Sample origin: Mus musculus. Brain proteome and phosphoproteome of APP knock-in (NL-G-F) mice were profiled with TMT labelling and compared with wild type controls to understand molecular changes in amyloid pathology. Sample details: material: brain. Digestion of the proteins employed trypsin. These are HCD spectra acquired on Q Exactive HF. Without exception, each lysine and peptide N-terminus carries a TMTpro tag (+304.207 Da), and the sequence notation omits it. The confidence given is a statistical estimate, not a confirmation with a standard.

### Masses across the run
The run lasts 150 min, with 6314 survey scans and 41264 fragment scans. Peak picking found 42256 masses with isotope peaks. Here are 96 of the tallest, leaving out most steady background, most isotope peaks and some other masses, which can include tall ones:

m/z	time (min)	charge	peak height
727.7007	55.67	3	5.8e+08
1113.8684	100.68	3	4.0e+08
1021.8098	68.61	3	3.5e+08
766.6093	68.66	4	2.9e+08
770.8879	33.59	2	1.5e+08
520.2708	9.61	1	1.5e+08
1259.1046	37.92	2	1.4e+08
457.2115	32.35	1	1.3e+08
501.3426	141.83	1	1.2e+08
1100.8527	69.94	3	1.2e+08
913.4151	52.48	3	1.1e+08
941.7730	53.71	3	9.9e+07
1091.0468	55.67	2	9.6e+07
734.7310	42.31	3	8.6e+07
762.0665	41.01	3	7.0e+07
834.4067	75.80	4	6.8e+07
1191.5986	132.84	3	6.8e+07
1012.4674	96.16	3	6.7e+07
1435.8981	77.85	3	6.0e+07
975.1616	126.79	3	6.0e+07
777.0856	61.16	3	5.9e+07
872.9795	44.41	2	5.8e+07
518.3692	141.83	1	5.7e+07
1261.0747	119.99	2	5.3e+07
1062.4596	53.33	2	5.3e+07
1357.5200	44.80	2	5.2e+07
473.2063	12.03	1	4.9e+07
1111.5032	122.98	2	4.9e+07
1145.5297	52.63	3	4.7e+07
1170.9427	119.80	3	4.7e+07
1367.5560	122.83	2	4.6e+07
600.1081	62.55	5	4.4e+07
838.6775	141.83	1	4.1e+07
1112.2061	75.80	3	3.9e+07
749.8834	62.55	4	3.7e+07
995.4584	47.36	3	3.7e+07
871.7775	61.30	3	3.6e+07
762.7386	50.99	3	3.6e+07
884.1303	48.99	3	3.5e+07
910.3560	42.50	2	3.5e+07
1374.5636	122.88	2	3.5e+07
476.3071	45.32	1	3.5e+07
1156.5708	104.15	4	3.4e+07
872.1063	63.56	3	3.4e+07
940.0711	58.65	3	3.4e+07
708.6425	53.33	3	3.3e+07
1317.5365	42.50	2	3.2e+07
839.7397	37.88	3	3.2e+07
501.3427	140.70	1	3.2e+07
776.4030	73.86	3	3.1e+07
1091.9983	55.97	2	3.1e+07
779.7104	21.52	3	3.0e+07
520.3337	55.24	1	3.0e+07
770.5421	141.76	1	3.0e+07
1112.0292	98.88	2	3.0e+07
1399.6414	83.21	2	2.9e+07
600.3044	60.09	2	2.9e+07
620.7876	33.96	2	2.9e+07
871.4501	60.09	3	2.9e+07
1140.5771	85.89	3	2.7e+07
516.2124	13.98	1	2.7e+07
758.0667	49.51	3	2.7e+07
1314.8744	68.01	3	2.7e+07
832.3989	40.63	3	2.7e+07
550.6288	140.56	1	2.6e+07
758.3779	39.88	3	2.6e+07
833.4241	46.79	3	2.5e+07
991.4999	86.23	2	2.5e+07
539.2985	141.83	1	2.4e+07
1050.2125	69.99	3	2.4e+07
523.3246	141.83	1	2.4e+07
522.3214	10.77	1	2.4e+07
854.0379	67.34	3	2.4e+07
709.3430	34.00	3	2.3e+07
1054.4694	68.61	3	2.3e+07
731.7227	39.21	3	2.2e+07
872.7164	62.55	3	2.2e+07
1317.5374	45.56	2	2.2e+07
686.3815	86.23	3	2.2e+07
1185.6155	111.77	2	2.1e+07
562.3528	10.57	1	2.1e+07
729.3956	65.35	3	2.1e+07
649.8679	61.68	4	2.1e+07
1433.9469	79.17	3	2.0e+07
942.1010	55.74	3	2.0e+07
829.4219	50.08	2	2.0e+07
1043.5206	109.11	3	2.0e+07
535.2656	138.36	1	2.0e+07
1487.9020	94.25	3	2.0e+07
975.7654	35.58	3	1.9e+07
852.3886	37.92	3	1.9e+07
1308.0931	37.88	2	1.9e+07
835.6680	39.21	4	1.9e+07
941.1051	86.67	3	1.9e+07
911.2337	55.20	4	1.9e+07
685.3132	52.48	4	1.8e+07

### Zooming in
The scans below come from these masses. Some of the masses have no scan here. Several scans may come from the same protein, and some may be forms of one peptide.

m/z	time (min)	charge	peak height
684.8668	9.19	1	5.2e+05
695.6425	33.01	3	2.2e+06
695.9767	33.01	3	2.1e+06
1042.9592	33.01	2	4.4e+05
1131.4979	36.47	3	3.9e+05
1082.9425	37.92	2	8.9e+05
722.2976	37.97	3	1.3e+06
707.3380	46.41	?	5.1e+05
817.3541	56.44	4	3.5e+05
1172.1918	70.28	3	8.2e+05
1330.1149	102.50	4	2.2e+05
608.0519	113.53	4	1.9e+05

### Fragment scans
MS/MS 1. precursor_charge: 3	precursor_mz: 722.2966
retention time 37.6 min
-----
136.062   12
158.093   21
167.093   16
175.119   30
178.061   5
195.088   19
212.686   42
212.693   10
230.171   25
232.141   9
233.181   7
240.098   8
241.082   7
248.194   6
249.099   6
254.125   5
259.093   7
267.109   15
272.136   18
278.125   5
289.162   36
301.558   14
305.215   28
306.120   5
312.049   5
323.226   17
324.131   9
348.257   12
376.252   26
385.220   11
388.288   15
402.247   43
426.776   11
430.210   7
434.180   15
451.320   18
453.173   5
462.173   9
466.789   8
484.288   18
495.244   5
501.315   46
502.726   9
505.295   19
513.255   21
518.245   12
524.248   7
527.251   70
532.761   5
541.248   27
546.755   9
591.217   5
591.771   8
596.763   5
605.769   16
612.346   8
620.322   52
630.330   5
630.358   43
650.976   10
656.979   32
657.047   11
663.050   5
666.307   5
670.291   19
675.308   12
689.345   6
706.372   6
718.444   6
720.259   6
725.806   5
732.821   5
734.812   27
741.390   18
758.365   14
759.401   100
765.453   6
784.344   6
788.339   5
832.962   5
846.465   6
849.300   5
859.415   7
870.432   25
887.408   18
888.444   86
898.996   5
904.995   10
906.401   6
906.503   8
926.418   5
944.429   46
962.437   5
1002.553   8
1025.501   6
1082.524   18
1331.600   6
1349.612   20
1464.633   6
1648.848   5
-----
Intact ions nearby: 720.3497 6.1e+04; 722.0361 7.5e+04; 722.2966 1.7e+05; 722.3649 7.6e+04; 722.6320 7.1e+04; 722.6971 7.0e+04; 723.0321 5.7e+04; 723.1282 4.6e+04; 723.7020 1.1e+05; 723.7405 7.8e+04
Interpretation: AEDS(+79.97)S(+79.97)EGHEEEVLGGR
Match probability: 0.99
Competing matches: none in contention
Interpreted peaks: y1-NH3 at 158.093; int(GH-CO) at 167.093; y1 at 175.119; int(GH) at 195.088; y2 at 232.141; int(EE-H2O) at 241.082; int(HE-H2O) at 249.099; int(EE) at 259.093; int(HE) at 267.109; y3-NH3 at 272.136; y3 at 289.162; cleaved tag at 305.215; int(EGH-H2O) at 306.120; int(EGH) at 324.131; a1 at 348.257; b1 at 376.252; y4-NH3 at 385.220; y4 at 402.247; int(EGHE) at 453.173; y5-NH3 at 484.288; y5 at 501.315; b2 at 505.295; y9++ at 513.255; y10-H2O++ at 532.761; y6-H2O at 612.346; b3 at 620.322; y6 at 630.358; b4-H3PO4 at 689.345; y7-H2O at 741.390; y7 at 759.401; y8-H2O at 870.432; y8 at 888.444; y9 at 1025.501; y10 at 1082.524

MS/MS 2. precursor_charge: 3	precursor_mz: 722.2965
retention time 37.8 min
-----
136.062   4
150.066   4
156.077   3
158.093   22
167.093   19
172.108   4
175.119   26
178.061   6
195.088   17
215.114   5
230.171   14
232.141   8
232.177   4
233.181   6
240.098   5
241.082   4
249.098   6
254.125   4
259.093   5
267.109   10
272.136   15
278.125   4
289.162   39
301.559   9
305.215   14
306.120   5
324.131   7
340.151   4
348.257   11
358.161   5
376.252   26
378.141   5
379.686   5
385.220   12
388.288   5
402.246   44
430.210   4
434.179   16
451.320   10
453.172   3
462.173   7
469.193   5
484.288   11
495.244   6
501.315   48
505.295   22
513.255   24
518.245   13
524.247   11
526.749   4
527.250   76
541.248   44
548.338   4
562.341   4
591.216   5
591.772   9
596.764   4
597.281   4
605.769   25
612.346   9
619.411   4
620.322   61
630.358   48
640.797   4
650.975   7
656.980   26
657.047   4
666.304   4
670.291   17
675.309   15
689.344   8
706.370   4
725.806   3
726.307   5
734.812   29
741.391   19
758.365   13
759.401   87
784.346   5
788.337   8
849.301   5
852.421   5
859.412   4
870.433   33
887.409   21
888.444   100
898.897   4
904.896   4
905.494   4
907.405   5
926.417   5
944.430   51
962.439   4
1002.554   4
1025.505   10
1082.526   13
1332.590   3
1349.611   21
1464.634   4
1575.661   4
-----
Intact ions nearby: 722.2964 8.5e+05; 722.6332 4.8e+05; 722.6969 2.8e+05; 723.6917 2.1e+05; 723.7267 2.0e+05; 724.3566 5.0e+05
Same precursor as scan 1 and at about the same time. Shared peaks include scan 1's y4, y5, y6, y7, y8, y9, y9++ and y10.
Interpretation: AEDS(+79.97)S(+79.97)EGHEEEVLGGR
Match probability: 0.99
Competing matches: none in contention
Interpreted peaks: y1-NH3 at 158.093; int(GH-CO) at 167.093; y1 at 175.119; int(GH) at 195.088; y2-NH3 at 215.114; y2 at 232.141; int(EE-H2O) at 241.082; int(HE-H2O) at 249.098; int(EE) at 259.093; int(HE) at 267.109; y3-NH3 at 272.136; y3 at 289.162; cleaved tag at 305.215; int(EGH-H2O) at 306.120; int(EGH) at 324.131; int(EEV-H2O) at 340.151; a1 at 348.257; int(EEV) at 358.161; b1 at 376.252; y4-NH3 at 385.220; y4 at 402.246; int(EGHE) at 453.172; y5-NH3 at 484.288; y5 at 501.315; b2 at 505.295; y9++ at 513.255; y11-H2O++ at 597.281; y6-H2O at 612.346; b3 at 620.322; y6 at 630.358; y12-H3PO4++ at 640.797; b4-H3PO4 at 689.344; y7-H2O at 741.391; y7 at 759.401; y8-H2O at 870.433; y8 at 888.444; y9 at 1025.505; y10 at 1082.526

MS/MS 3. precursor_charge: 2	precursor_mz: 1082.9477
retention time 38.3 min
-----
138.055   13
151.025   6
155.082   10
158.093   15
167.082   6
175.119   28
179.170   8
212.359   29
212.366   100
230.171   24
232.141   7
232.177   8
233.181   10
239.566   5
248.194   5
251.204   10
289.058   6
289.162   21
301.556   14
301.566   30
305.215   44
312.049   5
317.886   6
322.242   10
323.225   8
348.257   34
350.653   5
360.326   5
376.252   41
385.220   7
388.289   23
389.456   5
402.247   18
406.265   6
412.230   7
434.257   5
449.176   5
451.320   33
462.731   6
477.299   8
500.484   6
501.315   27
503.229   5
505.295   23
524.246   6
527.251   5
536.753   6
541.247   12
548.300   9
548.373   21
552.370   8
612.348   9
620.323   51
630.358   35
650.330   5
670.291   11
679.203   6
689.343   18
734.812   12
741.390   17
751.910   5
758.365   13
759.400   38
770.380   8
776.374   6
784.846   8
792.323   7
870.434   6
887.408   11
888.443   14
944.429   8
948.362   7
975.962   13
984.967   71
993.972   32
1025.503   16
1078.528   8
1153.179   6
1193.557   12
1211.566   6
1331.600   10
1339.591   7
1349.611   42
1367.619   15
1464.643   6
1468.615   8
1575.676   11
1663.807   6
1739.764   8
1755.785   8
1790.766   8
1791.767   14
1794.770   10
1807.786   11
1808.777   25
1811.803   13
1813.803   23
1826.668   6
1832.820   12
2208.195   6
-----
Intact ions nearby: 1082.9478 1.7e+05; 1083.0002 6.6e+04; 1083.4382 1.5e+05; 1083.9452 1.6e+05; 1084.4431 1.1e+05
The same neutral mass as scan 1, at another charge. Recurring here: that scan's y2, y3, y4, y5, y6, y7, y8 and y9.
Interpretation: AEDS(+79.97)S(+79.97)EGHEEEVLGGR
Match probability: 0.99
Competing matches: none in contention
Interpreted peaks: y1-NH3 at 158.093; y1 at 175.119; y2 at 232.141; y3 at 289.162; cleaved tag at 305.215; a1 at 348.257; b1 at 376.252; y4-NH3 at 385.220; y4 at 402.247; a2 at 477.299; y5 at 501.315; b2 at 505.295; y6-H2O at 612.348; b3 at 620.323; y6 at 630.358; b4-H3PO4 at 689.343; y7-H2O at 741.390; y7 at 759.400; y8-H2O at 870.434; y8 at 888.443; y9 at 1025.503; y11-H2O at 1193.557; y11 at 1211.566

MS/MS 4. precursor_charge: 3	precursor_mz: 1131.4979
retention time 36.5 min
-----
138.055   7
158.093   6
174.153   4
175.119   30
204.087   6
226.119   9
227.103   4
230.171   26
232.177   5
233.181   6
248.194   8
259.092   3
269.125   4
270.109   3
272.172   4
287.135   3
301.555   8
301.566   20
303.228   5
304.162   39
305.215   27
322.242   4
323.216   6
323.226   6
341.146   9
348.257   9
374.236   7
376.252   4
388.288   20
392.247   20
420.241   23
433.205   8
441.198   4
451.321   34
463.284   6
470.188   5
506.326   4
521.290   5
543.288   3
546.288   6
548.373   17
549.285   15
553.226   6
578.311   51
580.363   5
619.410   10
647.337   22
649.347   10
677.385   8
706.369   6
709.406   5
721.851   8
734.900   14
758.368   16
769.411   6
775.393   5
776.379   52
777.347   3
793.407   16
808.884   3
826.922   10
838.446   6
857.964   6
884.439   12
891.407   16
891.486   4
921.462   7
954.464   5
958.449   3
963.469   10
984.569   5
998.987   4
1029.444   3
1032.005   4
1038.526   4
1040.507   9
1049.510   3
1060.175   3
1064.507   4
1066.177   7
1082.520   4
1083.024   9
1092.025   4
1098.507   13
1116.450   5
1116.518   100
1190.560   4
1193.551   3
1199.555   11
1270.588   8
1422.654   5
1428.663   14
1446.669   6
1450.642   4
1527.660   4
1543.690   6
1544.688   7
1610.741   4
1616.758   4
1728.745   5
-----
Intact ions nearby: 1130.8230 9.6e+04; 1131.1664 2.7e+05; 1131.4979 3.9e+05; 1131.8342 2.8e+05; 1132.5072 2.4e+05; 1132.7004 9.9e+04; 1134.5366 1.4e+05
Interpretation: SADAGSQKDS(+79.97)DDSAAT(+79.97)PQDETIEER as its M+1 isotope
Match probability: 0.99
Competing matches: none in contention
Interpreted peaks: y1-NH3 at 158.093; y1 at 175.119; int(PQ) at 226.119; int(EE) at 259.092; y2-NH3 at 287.135; y2 at 304.162; cleaved tag at 305.215; int(PQD) at 341.146; b1 at 392.247; y3 at 433.205; b2 at 463.284; int(PQDE) at 470.188; y4 at 546.288; b3 at 578.311; y5 at 647.337; b4 at 649.347; b8++ at 677.385; b5 at 706.369; b9++ at 734.900; y6-H2O at 758.368; b10-H3PO4++ at 769.411; b6-H2O at 775.393; y6 at 776.379; b6 at 793.407; b11-H3PO4++ at 826.922; b12-H3PO4++ at 884.439; y7 at 891.407; b7 at 921.462; b14-H3PO4++ at 963.469; b15-H3PO4++ at 998.987; precursor-H3PO4+++ at 1098.507; y9 at 1116.518; y10-H3PO4 at 1199.555; y11-H3PO4 at 1270.588; y13-H3PO4 at 1428.663; y14-H3PO4 at 1543.690; y14-H3PO4 iso1 at 1544.688

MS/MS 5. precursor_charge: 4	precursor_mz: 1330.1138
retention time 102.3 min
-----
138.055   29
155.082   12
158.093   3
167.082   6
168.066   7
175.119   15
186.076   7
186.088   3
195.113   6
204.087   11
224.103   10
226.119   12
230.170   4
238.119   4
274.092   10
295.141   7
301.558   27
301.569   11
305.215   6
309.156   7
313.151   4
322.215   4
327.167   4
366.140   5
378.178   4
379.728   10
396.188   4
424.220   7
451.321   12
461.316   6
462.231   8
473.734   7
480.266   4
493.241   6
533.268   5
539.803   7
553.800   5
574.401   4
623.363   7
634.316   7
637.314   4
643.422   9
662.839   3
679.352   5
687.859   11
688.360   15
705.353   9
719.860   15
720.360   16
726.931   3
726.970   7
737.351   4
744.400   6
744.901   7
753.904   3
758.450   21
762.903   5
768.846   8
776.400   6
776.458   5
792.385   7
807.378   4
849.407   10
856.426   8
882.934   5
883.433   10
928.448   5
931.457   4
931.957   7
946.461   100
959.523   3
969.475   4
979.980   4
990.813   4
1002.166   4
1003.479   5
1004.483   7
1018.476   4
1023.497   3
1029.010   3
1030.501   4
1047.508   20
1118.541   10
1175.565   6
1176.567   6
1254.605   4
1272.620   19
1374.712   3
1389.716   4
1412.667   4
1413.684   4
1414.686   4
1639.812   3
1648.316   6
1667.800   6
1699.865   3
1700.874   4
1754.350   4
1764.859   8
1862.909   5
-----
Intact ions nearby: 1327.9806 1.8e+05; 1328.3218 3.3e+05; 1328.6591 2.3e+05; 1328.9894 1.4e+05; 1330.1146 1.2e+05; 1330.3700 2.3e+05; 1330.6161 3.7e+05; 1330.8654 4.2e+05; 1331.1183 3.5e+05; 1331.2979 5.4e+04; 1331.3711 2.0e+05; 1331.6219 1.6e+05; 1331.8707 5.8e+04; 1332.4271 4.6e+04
Interpretation: unassigned

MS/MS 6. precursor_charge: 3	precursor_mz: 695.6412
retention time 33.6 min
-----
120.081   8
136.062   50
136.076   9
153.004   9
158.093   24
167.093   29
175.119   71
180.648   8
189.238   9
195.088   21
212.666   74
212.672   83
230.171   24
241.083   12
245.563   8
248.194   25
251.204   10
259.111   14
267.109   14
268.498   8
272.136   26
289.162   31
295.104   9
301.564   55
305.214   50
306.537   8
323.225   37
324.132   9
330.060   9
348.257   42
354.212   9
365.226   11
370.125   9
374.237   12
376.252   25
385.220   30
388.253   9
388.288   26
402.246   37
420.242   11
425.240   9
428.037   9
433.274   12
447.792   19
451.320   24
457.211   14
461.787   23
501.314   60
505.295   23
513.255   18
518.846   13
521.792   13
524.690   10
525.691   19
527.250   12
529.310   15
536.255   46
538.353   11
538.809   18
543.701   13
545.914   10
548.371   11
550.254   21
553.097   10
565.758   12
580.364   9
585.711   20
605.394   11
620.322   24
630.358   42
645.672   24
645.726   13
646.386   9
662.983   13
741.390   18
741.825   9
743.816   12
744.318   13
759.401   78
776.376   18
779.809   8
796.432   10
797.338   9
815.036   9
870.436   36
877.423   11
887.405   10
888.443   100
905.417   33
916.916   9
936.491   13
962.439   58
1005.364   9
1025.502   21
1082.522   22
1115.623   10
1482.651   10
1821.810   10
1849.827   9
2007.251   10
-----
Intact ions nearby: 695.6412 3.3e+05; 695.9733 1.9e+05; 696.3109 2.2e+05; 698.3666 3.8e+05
Relative to scan 2, the neutral mass is about 79.97 Da lighter. Shared peaks include that scan's y4, y5, y6, y7, y8, y9, y9++ and y10.
Interpretation: AEDS(+79.97)SEGHEEEVLGGR
Match probability: 0.70
Competing matches: AEDSS(+79.97)EGHEEEVLGGR - 0.30
The doubt is over which residue is modified.
Interpreted peaks for the leading candidate: y1-NH3 at 158.093; int(GH-CO) at 167.093; y1 at 175.119; int(GH) at 195.088; int(HE) at 267.109; y3-NH3 at 272.136; y3 at 289.162; cleaved tag at 305.214; int(EGH) at 324.132; a1 at 348.257; b1 at 376.252; y4-NH3 at 385.220; y4 at 402.246; y5 at 501.314; b2 at 505.295; y9++ at 513.255; b8-H3PO4++ at 550.254; b3 at 620.322; y6 at 630.358; precursor-H3PO4+++ at 662.983; y7-H2O at 741.390; y14-H3PO4++ at 741.825; b11-H3PO4++ at 743.816; b11-H3PO4++ iso1 at 744.318; y7 at 759.401; b5-H3PO4 at 776.376; y8-H2O at 870.436; y8 at 888.443; b6-H3PO4 at 905.417; b7-H3PO4 at 962.439; y9 at 1025.502; y10 at 1082.522; y14-H3PO4 at 1482.651

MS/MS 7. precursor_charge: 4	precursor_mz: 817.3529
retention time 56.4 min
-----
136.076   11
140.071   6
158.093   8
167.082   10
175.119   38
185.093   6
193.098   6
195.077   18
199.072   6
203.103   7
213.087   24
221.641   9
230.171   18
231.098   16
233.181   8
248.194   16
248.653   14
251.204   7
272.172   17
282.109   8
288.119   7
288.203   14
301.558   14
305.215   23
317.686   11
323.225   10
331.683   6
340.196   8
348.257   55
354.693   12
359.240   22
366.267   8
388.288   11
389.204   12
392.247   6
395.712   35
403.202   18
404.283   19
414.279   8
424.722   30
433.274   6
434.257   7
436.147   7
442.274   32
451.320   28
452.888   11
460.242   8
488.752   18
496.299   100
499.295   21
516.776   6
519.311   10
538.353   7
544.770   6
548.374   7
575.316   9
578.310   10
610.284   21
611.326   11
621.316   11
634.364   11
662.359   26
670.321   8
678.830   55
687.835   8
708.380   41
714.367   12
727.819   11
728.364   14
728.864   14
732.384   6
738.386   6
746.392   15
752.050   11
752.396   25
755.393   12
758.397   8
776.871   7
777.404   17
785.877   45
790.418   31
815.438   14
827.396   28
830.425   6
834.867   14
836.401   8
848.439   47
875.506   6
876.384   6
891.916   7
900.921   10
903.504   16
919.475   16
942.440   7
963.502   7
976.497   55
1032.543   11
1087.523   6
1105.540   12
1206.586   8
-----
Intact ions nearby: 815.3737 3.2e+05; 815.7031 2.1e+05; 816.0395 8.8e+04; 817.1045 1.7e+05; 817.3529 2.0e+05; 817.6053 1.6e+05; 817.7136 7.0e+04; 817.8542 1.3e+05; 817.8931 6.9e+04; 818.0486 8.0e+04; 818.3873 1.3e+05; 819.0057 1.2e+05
Interpretation: HGYQLEM(+15.99)GS(+79.97)DVDTETEGAAS(+79.97)PDHALR
Match probability: 0.50
Competing matches: HGYQLEM(+15.99)GSDVDT(+79.97)ETEGAAS(+79.97)PDHALR - 0.35
The doubt is over which residue is modified.
Interpreted peaks for the leading candidate: imm. Y at 136.076; y1-NH3 at 158.093; y1 at 175.119; int(PD-CO) at 185.093; int(TE-CO) at 203.103; int(PD) at 213.087; b1++ at 221.641; int(TE) at 231.098; y4++ at 248.653; int(TEG) at 288.119; y2 at 288.203; cleaved tag at 305.215; b3++ at 331.683; y6++ at 354.693; y3 at 359.240; y7-H3PO4++ at 389.204; b4++ at 395.712; a1 at 414.279; y8-H3PO4++ at 424.722; b1 at 442.274; y9-H3PO4++ at 460.242; y10-H3PO4++ at 488.752; y4 at 496.299; b2 at 499.295; b6++ at 516.776; y5 at 611.326; a3 at 634.364; b3 at 662.359; y6 at 708.380; y7-H3PO4 at 777.404; b4 at 790.418; y8-H3PO4 at 848.439; a5 at 875.506; b5 at 903.504; y9-H3PO4 at 919.475; y10-H3PO4 at 976.497; b6 at 1032.543; y11-H3PO4 at 1105.540; y12-H3PO4 at 1206.586

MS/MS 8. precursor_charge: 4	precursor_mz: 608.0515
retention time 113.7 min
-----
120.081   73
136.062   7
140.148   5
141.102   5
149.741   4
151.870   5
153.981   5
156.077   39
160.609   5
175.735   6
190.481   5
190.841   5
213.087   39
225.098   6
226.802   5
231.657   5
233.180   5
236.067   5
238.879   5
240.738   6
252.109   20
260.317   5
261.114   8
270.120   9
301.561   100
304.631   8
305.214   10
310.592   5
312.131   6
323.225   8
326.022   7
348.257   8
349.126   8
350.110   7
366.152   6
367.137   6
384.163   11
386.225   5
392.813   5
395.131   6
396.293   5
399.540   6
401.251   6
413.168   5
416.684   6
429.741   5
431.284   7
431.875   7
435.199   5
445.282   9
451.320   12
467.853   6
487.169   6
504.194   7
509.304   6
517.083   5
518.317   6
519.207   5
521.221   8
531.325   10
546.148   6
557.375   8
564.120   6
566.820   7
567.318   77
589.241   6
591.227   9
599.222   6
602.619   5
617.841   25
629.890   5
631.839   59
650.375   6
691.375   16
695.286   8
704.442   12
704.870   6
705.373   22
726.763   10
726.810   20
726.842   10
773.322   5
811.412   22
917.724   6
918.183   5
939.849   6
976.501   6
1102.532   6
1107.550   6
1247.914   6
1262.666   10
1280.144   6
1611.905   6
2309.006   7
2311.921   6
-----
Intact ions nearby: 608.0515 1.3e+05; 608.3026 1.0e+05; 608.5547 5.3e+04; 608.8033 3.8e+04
Interpretation: LRFPAEDEFPDLSSHNNH
Match probability: 0.99
Competing matches: none in contention
Interpreted peaks: imm. F at 120.081; y1 at 156.077; y2-H2O at 252.109; y4++ at 261.114; y2 at 270.120; y5++ at 304.631; cleaved tag at 305.214; int(SSH) at 312.131; y3-H2O at 366.152; y3-NH3 at 367.137; y3 at 384.163; b4-NH3++ at 401.251; int(PAED) at 413.168; b5++ at 445.282; y4-NH3 at 504.194; y4 at 521.221; b2-NH3 at 557.375; b7++ at 567.318; y5-NH3 at 591.227; b8++ at 631.839; y6 at 695.286; b3-NH3 at 704.442; b9++ at 705.373; b11++ at 811.412; b8 at 1262.666

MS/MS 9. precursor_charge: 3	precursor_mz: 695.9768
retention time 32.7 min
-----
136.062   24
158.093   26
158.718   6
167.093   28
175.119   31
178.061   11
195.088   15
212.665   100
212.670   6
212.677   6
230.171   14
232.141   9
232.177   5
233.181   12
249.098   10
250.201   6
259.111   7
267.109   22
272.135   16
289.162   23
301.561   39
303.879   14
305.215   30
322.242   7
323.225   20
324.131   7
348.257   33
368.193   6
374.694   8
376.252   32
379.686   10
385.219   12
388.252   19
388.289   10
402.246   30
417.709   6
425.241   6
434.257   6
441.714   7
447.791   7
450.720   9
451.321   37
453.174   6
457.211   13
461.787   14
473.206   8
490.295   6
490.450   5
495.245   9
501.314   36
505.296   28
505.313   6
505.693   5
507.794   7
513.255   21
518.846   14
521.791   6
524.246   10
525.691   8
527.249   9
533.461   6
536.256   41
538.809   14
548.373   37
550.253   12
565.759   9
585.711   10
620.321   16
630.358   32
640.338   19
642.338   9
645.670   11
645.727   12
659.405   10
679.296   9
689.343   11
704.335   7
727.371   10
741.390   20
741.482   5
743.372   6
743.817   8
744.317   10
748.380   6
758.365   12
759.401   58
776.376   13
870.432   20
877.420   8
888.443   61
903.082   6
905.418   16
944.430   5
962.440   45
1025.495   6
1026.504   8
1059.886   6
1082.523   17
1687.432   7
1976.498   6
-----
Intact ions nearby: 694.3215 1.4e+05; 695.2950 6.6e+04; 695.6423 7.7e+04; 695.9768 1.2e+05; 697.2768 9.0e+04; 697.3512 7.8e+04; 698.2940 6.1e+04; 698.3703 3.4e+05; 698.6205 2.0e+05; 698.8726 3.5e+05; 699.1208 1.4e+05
Interpretation: AEDS(+79.97)SEGHEEEVLGGR as its M+1 isotope
Match probability: 0.75
Competing matches: AEDSS(+79.97)EGHEEEVLGGR as its M+1 isotope - 0.25
The doubt is over which residue is modified.
Interpreted peaks for the leading candidate: y1-NH3 at 158.093; int(GH-CO) at 167.093; y1 at 175.119; int(GH) at 195.088; y2 at 232.141; int(HE-H2O) at 249.098; int(HE) at 267.109; y3-NH3 at 272.135; y3 at 289.162; cleaved tag at 305.215; int(EGH) at 324.131; a1 at 348.257; b1 at 376.252; y4-NH3 at 385.219; y4 at 402.246; int(EGHE) at 453.174; y5 at 501.314; b2 at 505.296; y9++ at 513.255; b8-H3PO4++ at 550.253; b3 at 620.321; y6 at 630.358; b10-H3PO4++ at 679.296; b4-H3PO4 at 689.343; y7-H2O at 741.390; b11-H3PO4++ at 743.817; b11-H3PO4++ iso1 at 744.317; y7 at 759.401; b5-H3PO4 at 776.376; y8-H2O at 870.432; y8 at 888.443; b6-H3PO4 at 905.418; b7-H3PO4 at 962.440; y9 at 1025.495; y9 iso1 at 1026.504; y10 at 1082.523

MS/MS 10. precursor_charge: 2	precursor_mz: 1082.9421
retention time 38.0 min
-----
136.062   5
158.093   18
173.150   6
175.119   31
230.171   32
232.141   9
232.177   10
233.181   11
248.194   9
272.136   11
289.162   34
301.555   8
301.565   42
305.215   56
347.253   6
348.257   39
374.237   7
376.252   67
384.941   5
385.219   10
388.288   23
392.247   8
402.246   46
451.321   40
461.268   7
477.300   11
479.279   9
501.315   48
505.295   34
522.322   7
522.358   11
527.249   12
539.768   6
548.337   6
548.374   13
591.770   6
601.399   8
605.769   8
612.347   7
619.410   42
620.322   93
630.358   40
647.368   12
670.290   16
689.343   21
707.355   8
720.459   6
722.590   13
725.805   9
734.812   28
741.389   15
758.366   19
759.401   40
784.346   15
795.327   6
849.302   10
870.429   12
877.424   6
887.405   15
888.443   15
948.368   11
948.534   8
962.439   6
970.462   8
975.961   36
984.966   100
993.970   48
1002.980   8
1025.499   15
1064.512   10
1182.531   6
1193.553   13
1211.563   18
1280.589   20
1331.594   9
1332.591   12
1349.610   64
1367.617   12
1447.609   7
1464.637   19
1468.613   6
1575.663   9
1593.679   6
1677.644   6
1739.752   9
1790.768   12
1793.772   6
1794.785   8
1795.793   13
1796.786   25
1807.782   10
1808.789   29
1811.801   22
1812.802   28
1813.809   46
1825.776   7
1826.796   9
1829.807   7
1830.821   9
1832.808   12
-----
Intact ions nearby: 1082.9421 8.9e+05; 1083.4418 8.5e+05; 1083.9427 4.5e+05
Same neutral mass as scan 1, in a different charge state and at about the same time. The peaks in common include scan 1's y2, y3, y4, y5, y6, y7, y8 and y9.
Interpretation: AEDS(+79.97)S(+79.97)EGHEEEVLGGR
Match probability: 0.99
Competing matches: none in contention
Interpreted peaks: y1-NH3 at 158.093; y1 at 175.119; y2 at 232.141; y3-NH3 at 272.136; y3 at 289.162; cleaved tag at 305.215; a1 at 348.257; b1 at 376.252; y4-NH3 at 385.219; y4 at 402.246; a2 at 477.300; y5 at 501.315; b2 at 505.295; y6-H2O at 612.347; b3 at 620.322; y6 at 630.358; b4-H3PO4 at 689.343; y7-H2O at 741.389; y7 at 759.401; y8-H2O at 870.429; y8 at 888.443; y9 at 1025.499; y10-H2O at 1064.512; y11-H2O at 1193.553; y11 at 1211.563; y12-H3PO4 at 1280.589

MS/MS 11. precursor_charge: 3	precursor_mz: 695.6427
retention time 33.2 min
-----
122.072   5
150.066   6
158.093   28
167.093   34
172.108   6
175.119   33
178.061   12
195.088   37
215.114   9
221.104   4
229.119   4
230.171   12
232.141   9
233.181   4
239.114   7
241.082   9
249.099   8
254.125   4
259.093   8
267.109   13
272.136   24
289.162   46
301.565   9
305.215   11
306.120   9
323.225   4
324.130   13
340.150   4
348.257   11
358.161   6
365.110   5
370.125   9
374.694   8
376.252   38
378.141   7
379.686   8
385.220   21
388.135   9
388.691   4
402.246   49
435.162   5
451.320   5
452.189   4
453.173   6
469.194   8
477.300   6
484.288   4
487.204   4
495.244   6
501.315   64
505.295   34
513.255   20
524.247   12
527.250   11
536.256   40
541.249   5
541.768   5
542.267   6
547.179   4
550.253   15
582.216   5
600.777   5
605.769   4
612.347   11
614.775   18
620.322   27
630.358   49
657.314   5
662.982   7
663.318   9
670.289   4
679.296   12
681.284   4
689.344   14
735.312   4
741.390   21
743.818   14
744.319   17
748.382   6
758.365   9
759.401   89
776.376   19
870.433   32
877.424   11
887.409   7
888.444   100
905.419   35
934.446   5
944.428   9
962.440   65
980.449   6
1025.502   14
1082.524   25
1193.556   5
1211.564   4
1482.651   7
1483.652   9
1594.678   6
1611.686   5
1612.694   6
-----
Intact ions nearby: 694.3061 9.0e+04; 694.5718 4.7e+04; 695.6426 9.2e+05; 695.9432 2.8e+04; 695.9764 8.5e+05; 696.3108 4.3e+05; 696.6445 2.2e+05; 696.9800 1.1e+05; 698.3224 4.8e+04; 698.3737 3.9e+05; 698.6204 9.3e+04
Relative to scan 2, this peptide measures about 79.96 Da lighter. Recurring here: that scan's y4, y5, y6, y7, y8, y9, y9++ and y10.
Interpretation: AEDS(+79.97)SEGHEEEVLGGR
Match probability: 0.65
Competing matches: AEDSS(+79.97)EGHEEEVLGGR - 0.35
The doubt is over which residue is modified.
Interpreted peaks for the leading candidate: y1-NH3 at 158.093; int(GH-CO) at 167.093; y1 at 175.119; int(GH) at 195.088; y2-NH3 at 215.114; int(EV) at 229.119; y2 at 232.141; int(HE-CO) at 239.114; int(EE-H2O) at 241.082; int(HE-H2O) at 249.099; int(EE) at 259.093; int(HE) at 267.109; y3-NH3 at 272.136; y3 at 289.162; cleaved tag at 305.215; int(EGH-H2O) at 306.120; int(EGH) at 324.130; int(EEV-H2O) at 340.150; a1 at 348.257; int(EEV) at 358.161; int(EEE-H2O) at 370.125; b1 at 376.252; y4-NH3 at 385.220; int(EEE) at 388.135; y4 at 402.246; int(EGHE) at 453.173; a2 at 477.300; y5-NH3 at 484.288; int(EEEV) at 487.204; y5 at 501.315; b2 at 505.295; y9++ at 513.255; y10++ at 541.768; y10++ iso1 at 542.267; b8-H3PO4++ at 550.253; y6-H2O at 612.347; b9-H3PO4++ at 614.775; b3 at 620.322; y6 at 630.358; precursor-H3PO4+++ at 662.982; precursor-H3PO4+++ iso1 at 663.318; b10-H3PO4++ at 679.296; b4-H3PO4 at 689.344; y7-H2O at 741.390; b11-H3PO4++ at 743.818; b11-H3PO4++ iso1 at 744.319; y7 at 759.401; b5-H3PO4 at 776.376; y8-H2O at 870.433; y8 at 888.444; b6-H3PO4 at 905.419; b7-H3PO4 at 962.440; y9 at 1025.502; y10 at 1082.524; y11-H2O at 1193.556; y11 at 1211.564; y14-H3PO4 at 1482.651; y14-H3PO4 iso1 at 1483.652; y15-H3PO4 at 1611.686; y15-H3PO4 iso1 at 1612.694

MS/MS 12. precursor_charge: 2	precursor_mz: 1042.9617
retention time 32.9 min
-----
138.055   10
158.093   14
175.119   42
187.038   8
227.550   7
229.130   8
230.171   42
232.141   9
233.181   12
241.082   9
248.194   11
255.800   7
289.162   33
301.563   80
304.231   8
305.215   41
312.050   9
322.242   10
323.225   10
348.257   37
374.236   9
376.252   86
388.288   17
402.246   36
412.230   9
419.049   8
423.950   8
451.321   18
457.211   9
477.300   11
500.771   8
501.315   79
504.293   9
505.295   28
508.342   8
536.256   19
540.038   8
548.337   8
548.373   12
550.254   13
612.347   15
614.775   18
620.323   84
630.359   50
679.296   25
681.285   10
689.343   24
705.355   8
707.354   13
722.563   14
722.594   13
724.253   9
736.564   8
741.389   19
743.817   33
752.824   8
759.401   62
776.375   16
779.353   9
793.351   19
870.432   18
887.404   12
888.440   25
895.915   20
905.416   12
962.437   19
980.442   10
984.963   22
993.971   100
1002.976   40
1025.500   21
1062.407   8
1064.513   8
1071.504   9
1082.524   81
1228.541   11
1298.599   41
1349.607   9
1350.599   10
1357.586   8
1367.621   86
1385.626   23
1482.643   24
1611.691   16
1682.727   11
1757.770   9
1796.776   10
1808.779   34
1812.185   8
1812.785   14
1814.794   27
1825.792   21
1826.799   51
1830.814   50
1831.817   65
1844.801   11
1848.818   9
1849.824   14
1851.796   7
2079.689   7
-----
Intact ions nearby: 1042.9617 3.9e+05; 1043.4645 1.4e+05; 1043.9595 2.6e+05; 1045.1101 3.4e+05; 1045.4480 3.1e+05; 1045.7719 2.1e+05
Compared with scan 2, this peptide measures about 79.96 Da lighter. The peaks in common include that scan's y3, y4, y5, y6, y7, y8, y9 and y10.
Interpretation: AEDSS(+79.97)EGHEEEVLGGR
Match probability: 0.65
Competing matches: AEDS(+79.97)SEGHEEEVLGGR - 0.30
The doubt is over which residue is modified.
Interpreted peaks for the leading candidate: y1-NH3 at 158.093; y1 at 175.119; y2 at 232.141; y3 at 289.162; cleaved tag at 305.215; a1 at 348.257; b1 at 376.252; y4 at 402.246; a2 at 477.300; y5 at 501.315; b2 at 505.295; b8-H3PO4++ at 550.254; y6-H2O at 612.347; b9-H3PO4++ at 614.775; b3 at 620.323; y6 at 630.359; b10-H3PO4++ at 679.296; b4-H2O at 689.343; b4 at 707.354; y7-H2O at 741.389; b11-H3PO4++ at 743.817; y7 at 759.401; b5-H3PO4 at 776.375; b12-H3PO4++ at 793.351; y8-H2O at 870.432; y8 at 888.440; b6-H3PO4 at 905.416; b7-H3PO4 at 962.437; precursor-H3PO4++ at 993.971; y9 at 1025.500; y10-H2O at 1064.513; y10 at 1082.524; b9-H3PO4 at 1228.541; b10-H3PO4 at 1357.586; y13-H3PO4 at 1367.621; y14-H3PO4 at 1482.643; y15-H3PO4 at 1611.691

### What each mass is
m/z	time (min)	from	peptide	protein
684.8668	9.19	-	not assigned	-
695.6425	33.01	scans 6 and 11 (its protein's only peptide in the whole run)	AEDS(+79.97)SEGHEEEVLGGR (site uncertain)	Ptprn (rests on one peptide)
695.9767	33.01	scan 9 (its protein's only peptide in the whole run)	AEDS(+79.97)SEGHEEEVLGGR as its M+1 isotope (site uncertain)	Ptprn (rests on one peptide)
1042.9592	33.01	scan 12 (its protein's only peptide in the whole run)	AEDSS(+79.97)EGHEEEVLGGR (site uncertain)	Ptprn (rests on one peptide)
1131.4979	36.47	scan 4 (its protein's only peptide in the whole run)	SADAGSQKDS(+79.97)DDSAAT(+79.97)PQDETIEER as its M+1 isotope	Trio (rests on one peptide)
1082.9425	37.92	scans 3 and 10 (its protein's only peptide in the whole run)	AEDS(+79.97)S(+79.97)EGHEEEVLGGR	Ptprn (rests on one peptide)
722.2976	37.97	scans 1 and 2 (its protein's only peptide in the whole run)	AEDS(+79.97)S(+79.97)EGHEEEVLGGR	Ptprn (rests on one peptide)
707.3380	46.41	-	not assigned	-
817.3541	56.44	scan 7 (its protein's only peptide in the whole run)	HGYQLEM(+15.99)GS(+79.97)DVDTETEGAAS(+79.97)PDHALR (site uncertain)	Tenm1 (rests on one peptide)
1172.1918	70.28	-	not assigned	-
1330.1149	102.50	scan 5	not assigned	-
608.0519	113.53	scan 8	LRFPAEDEFPDLSSHNNH	Ckb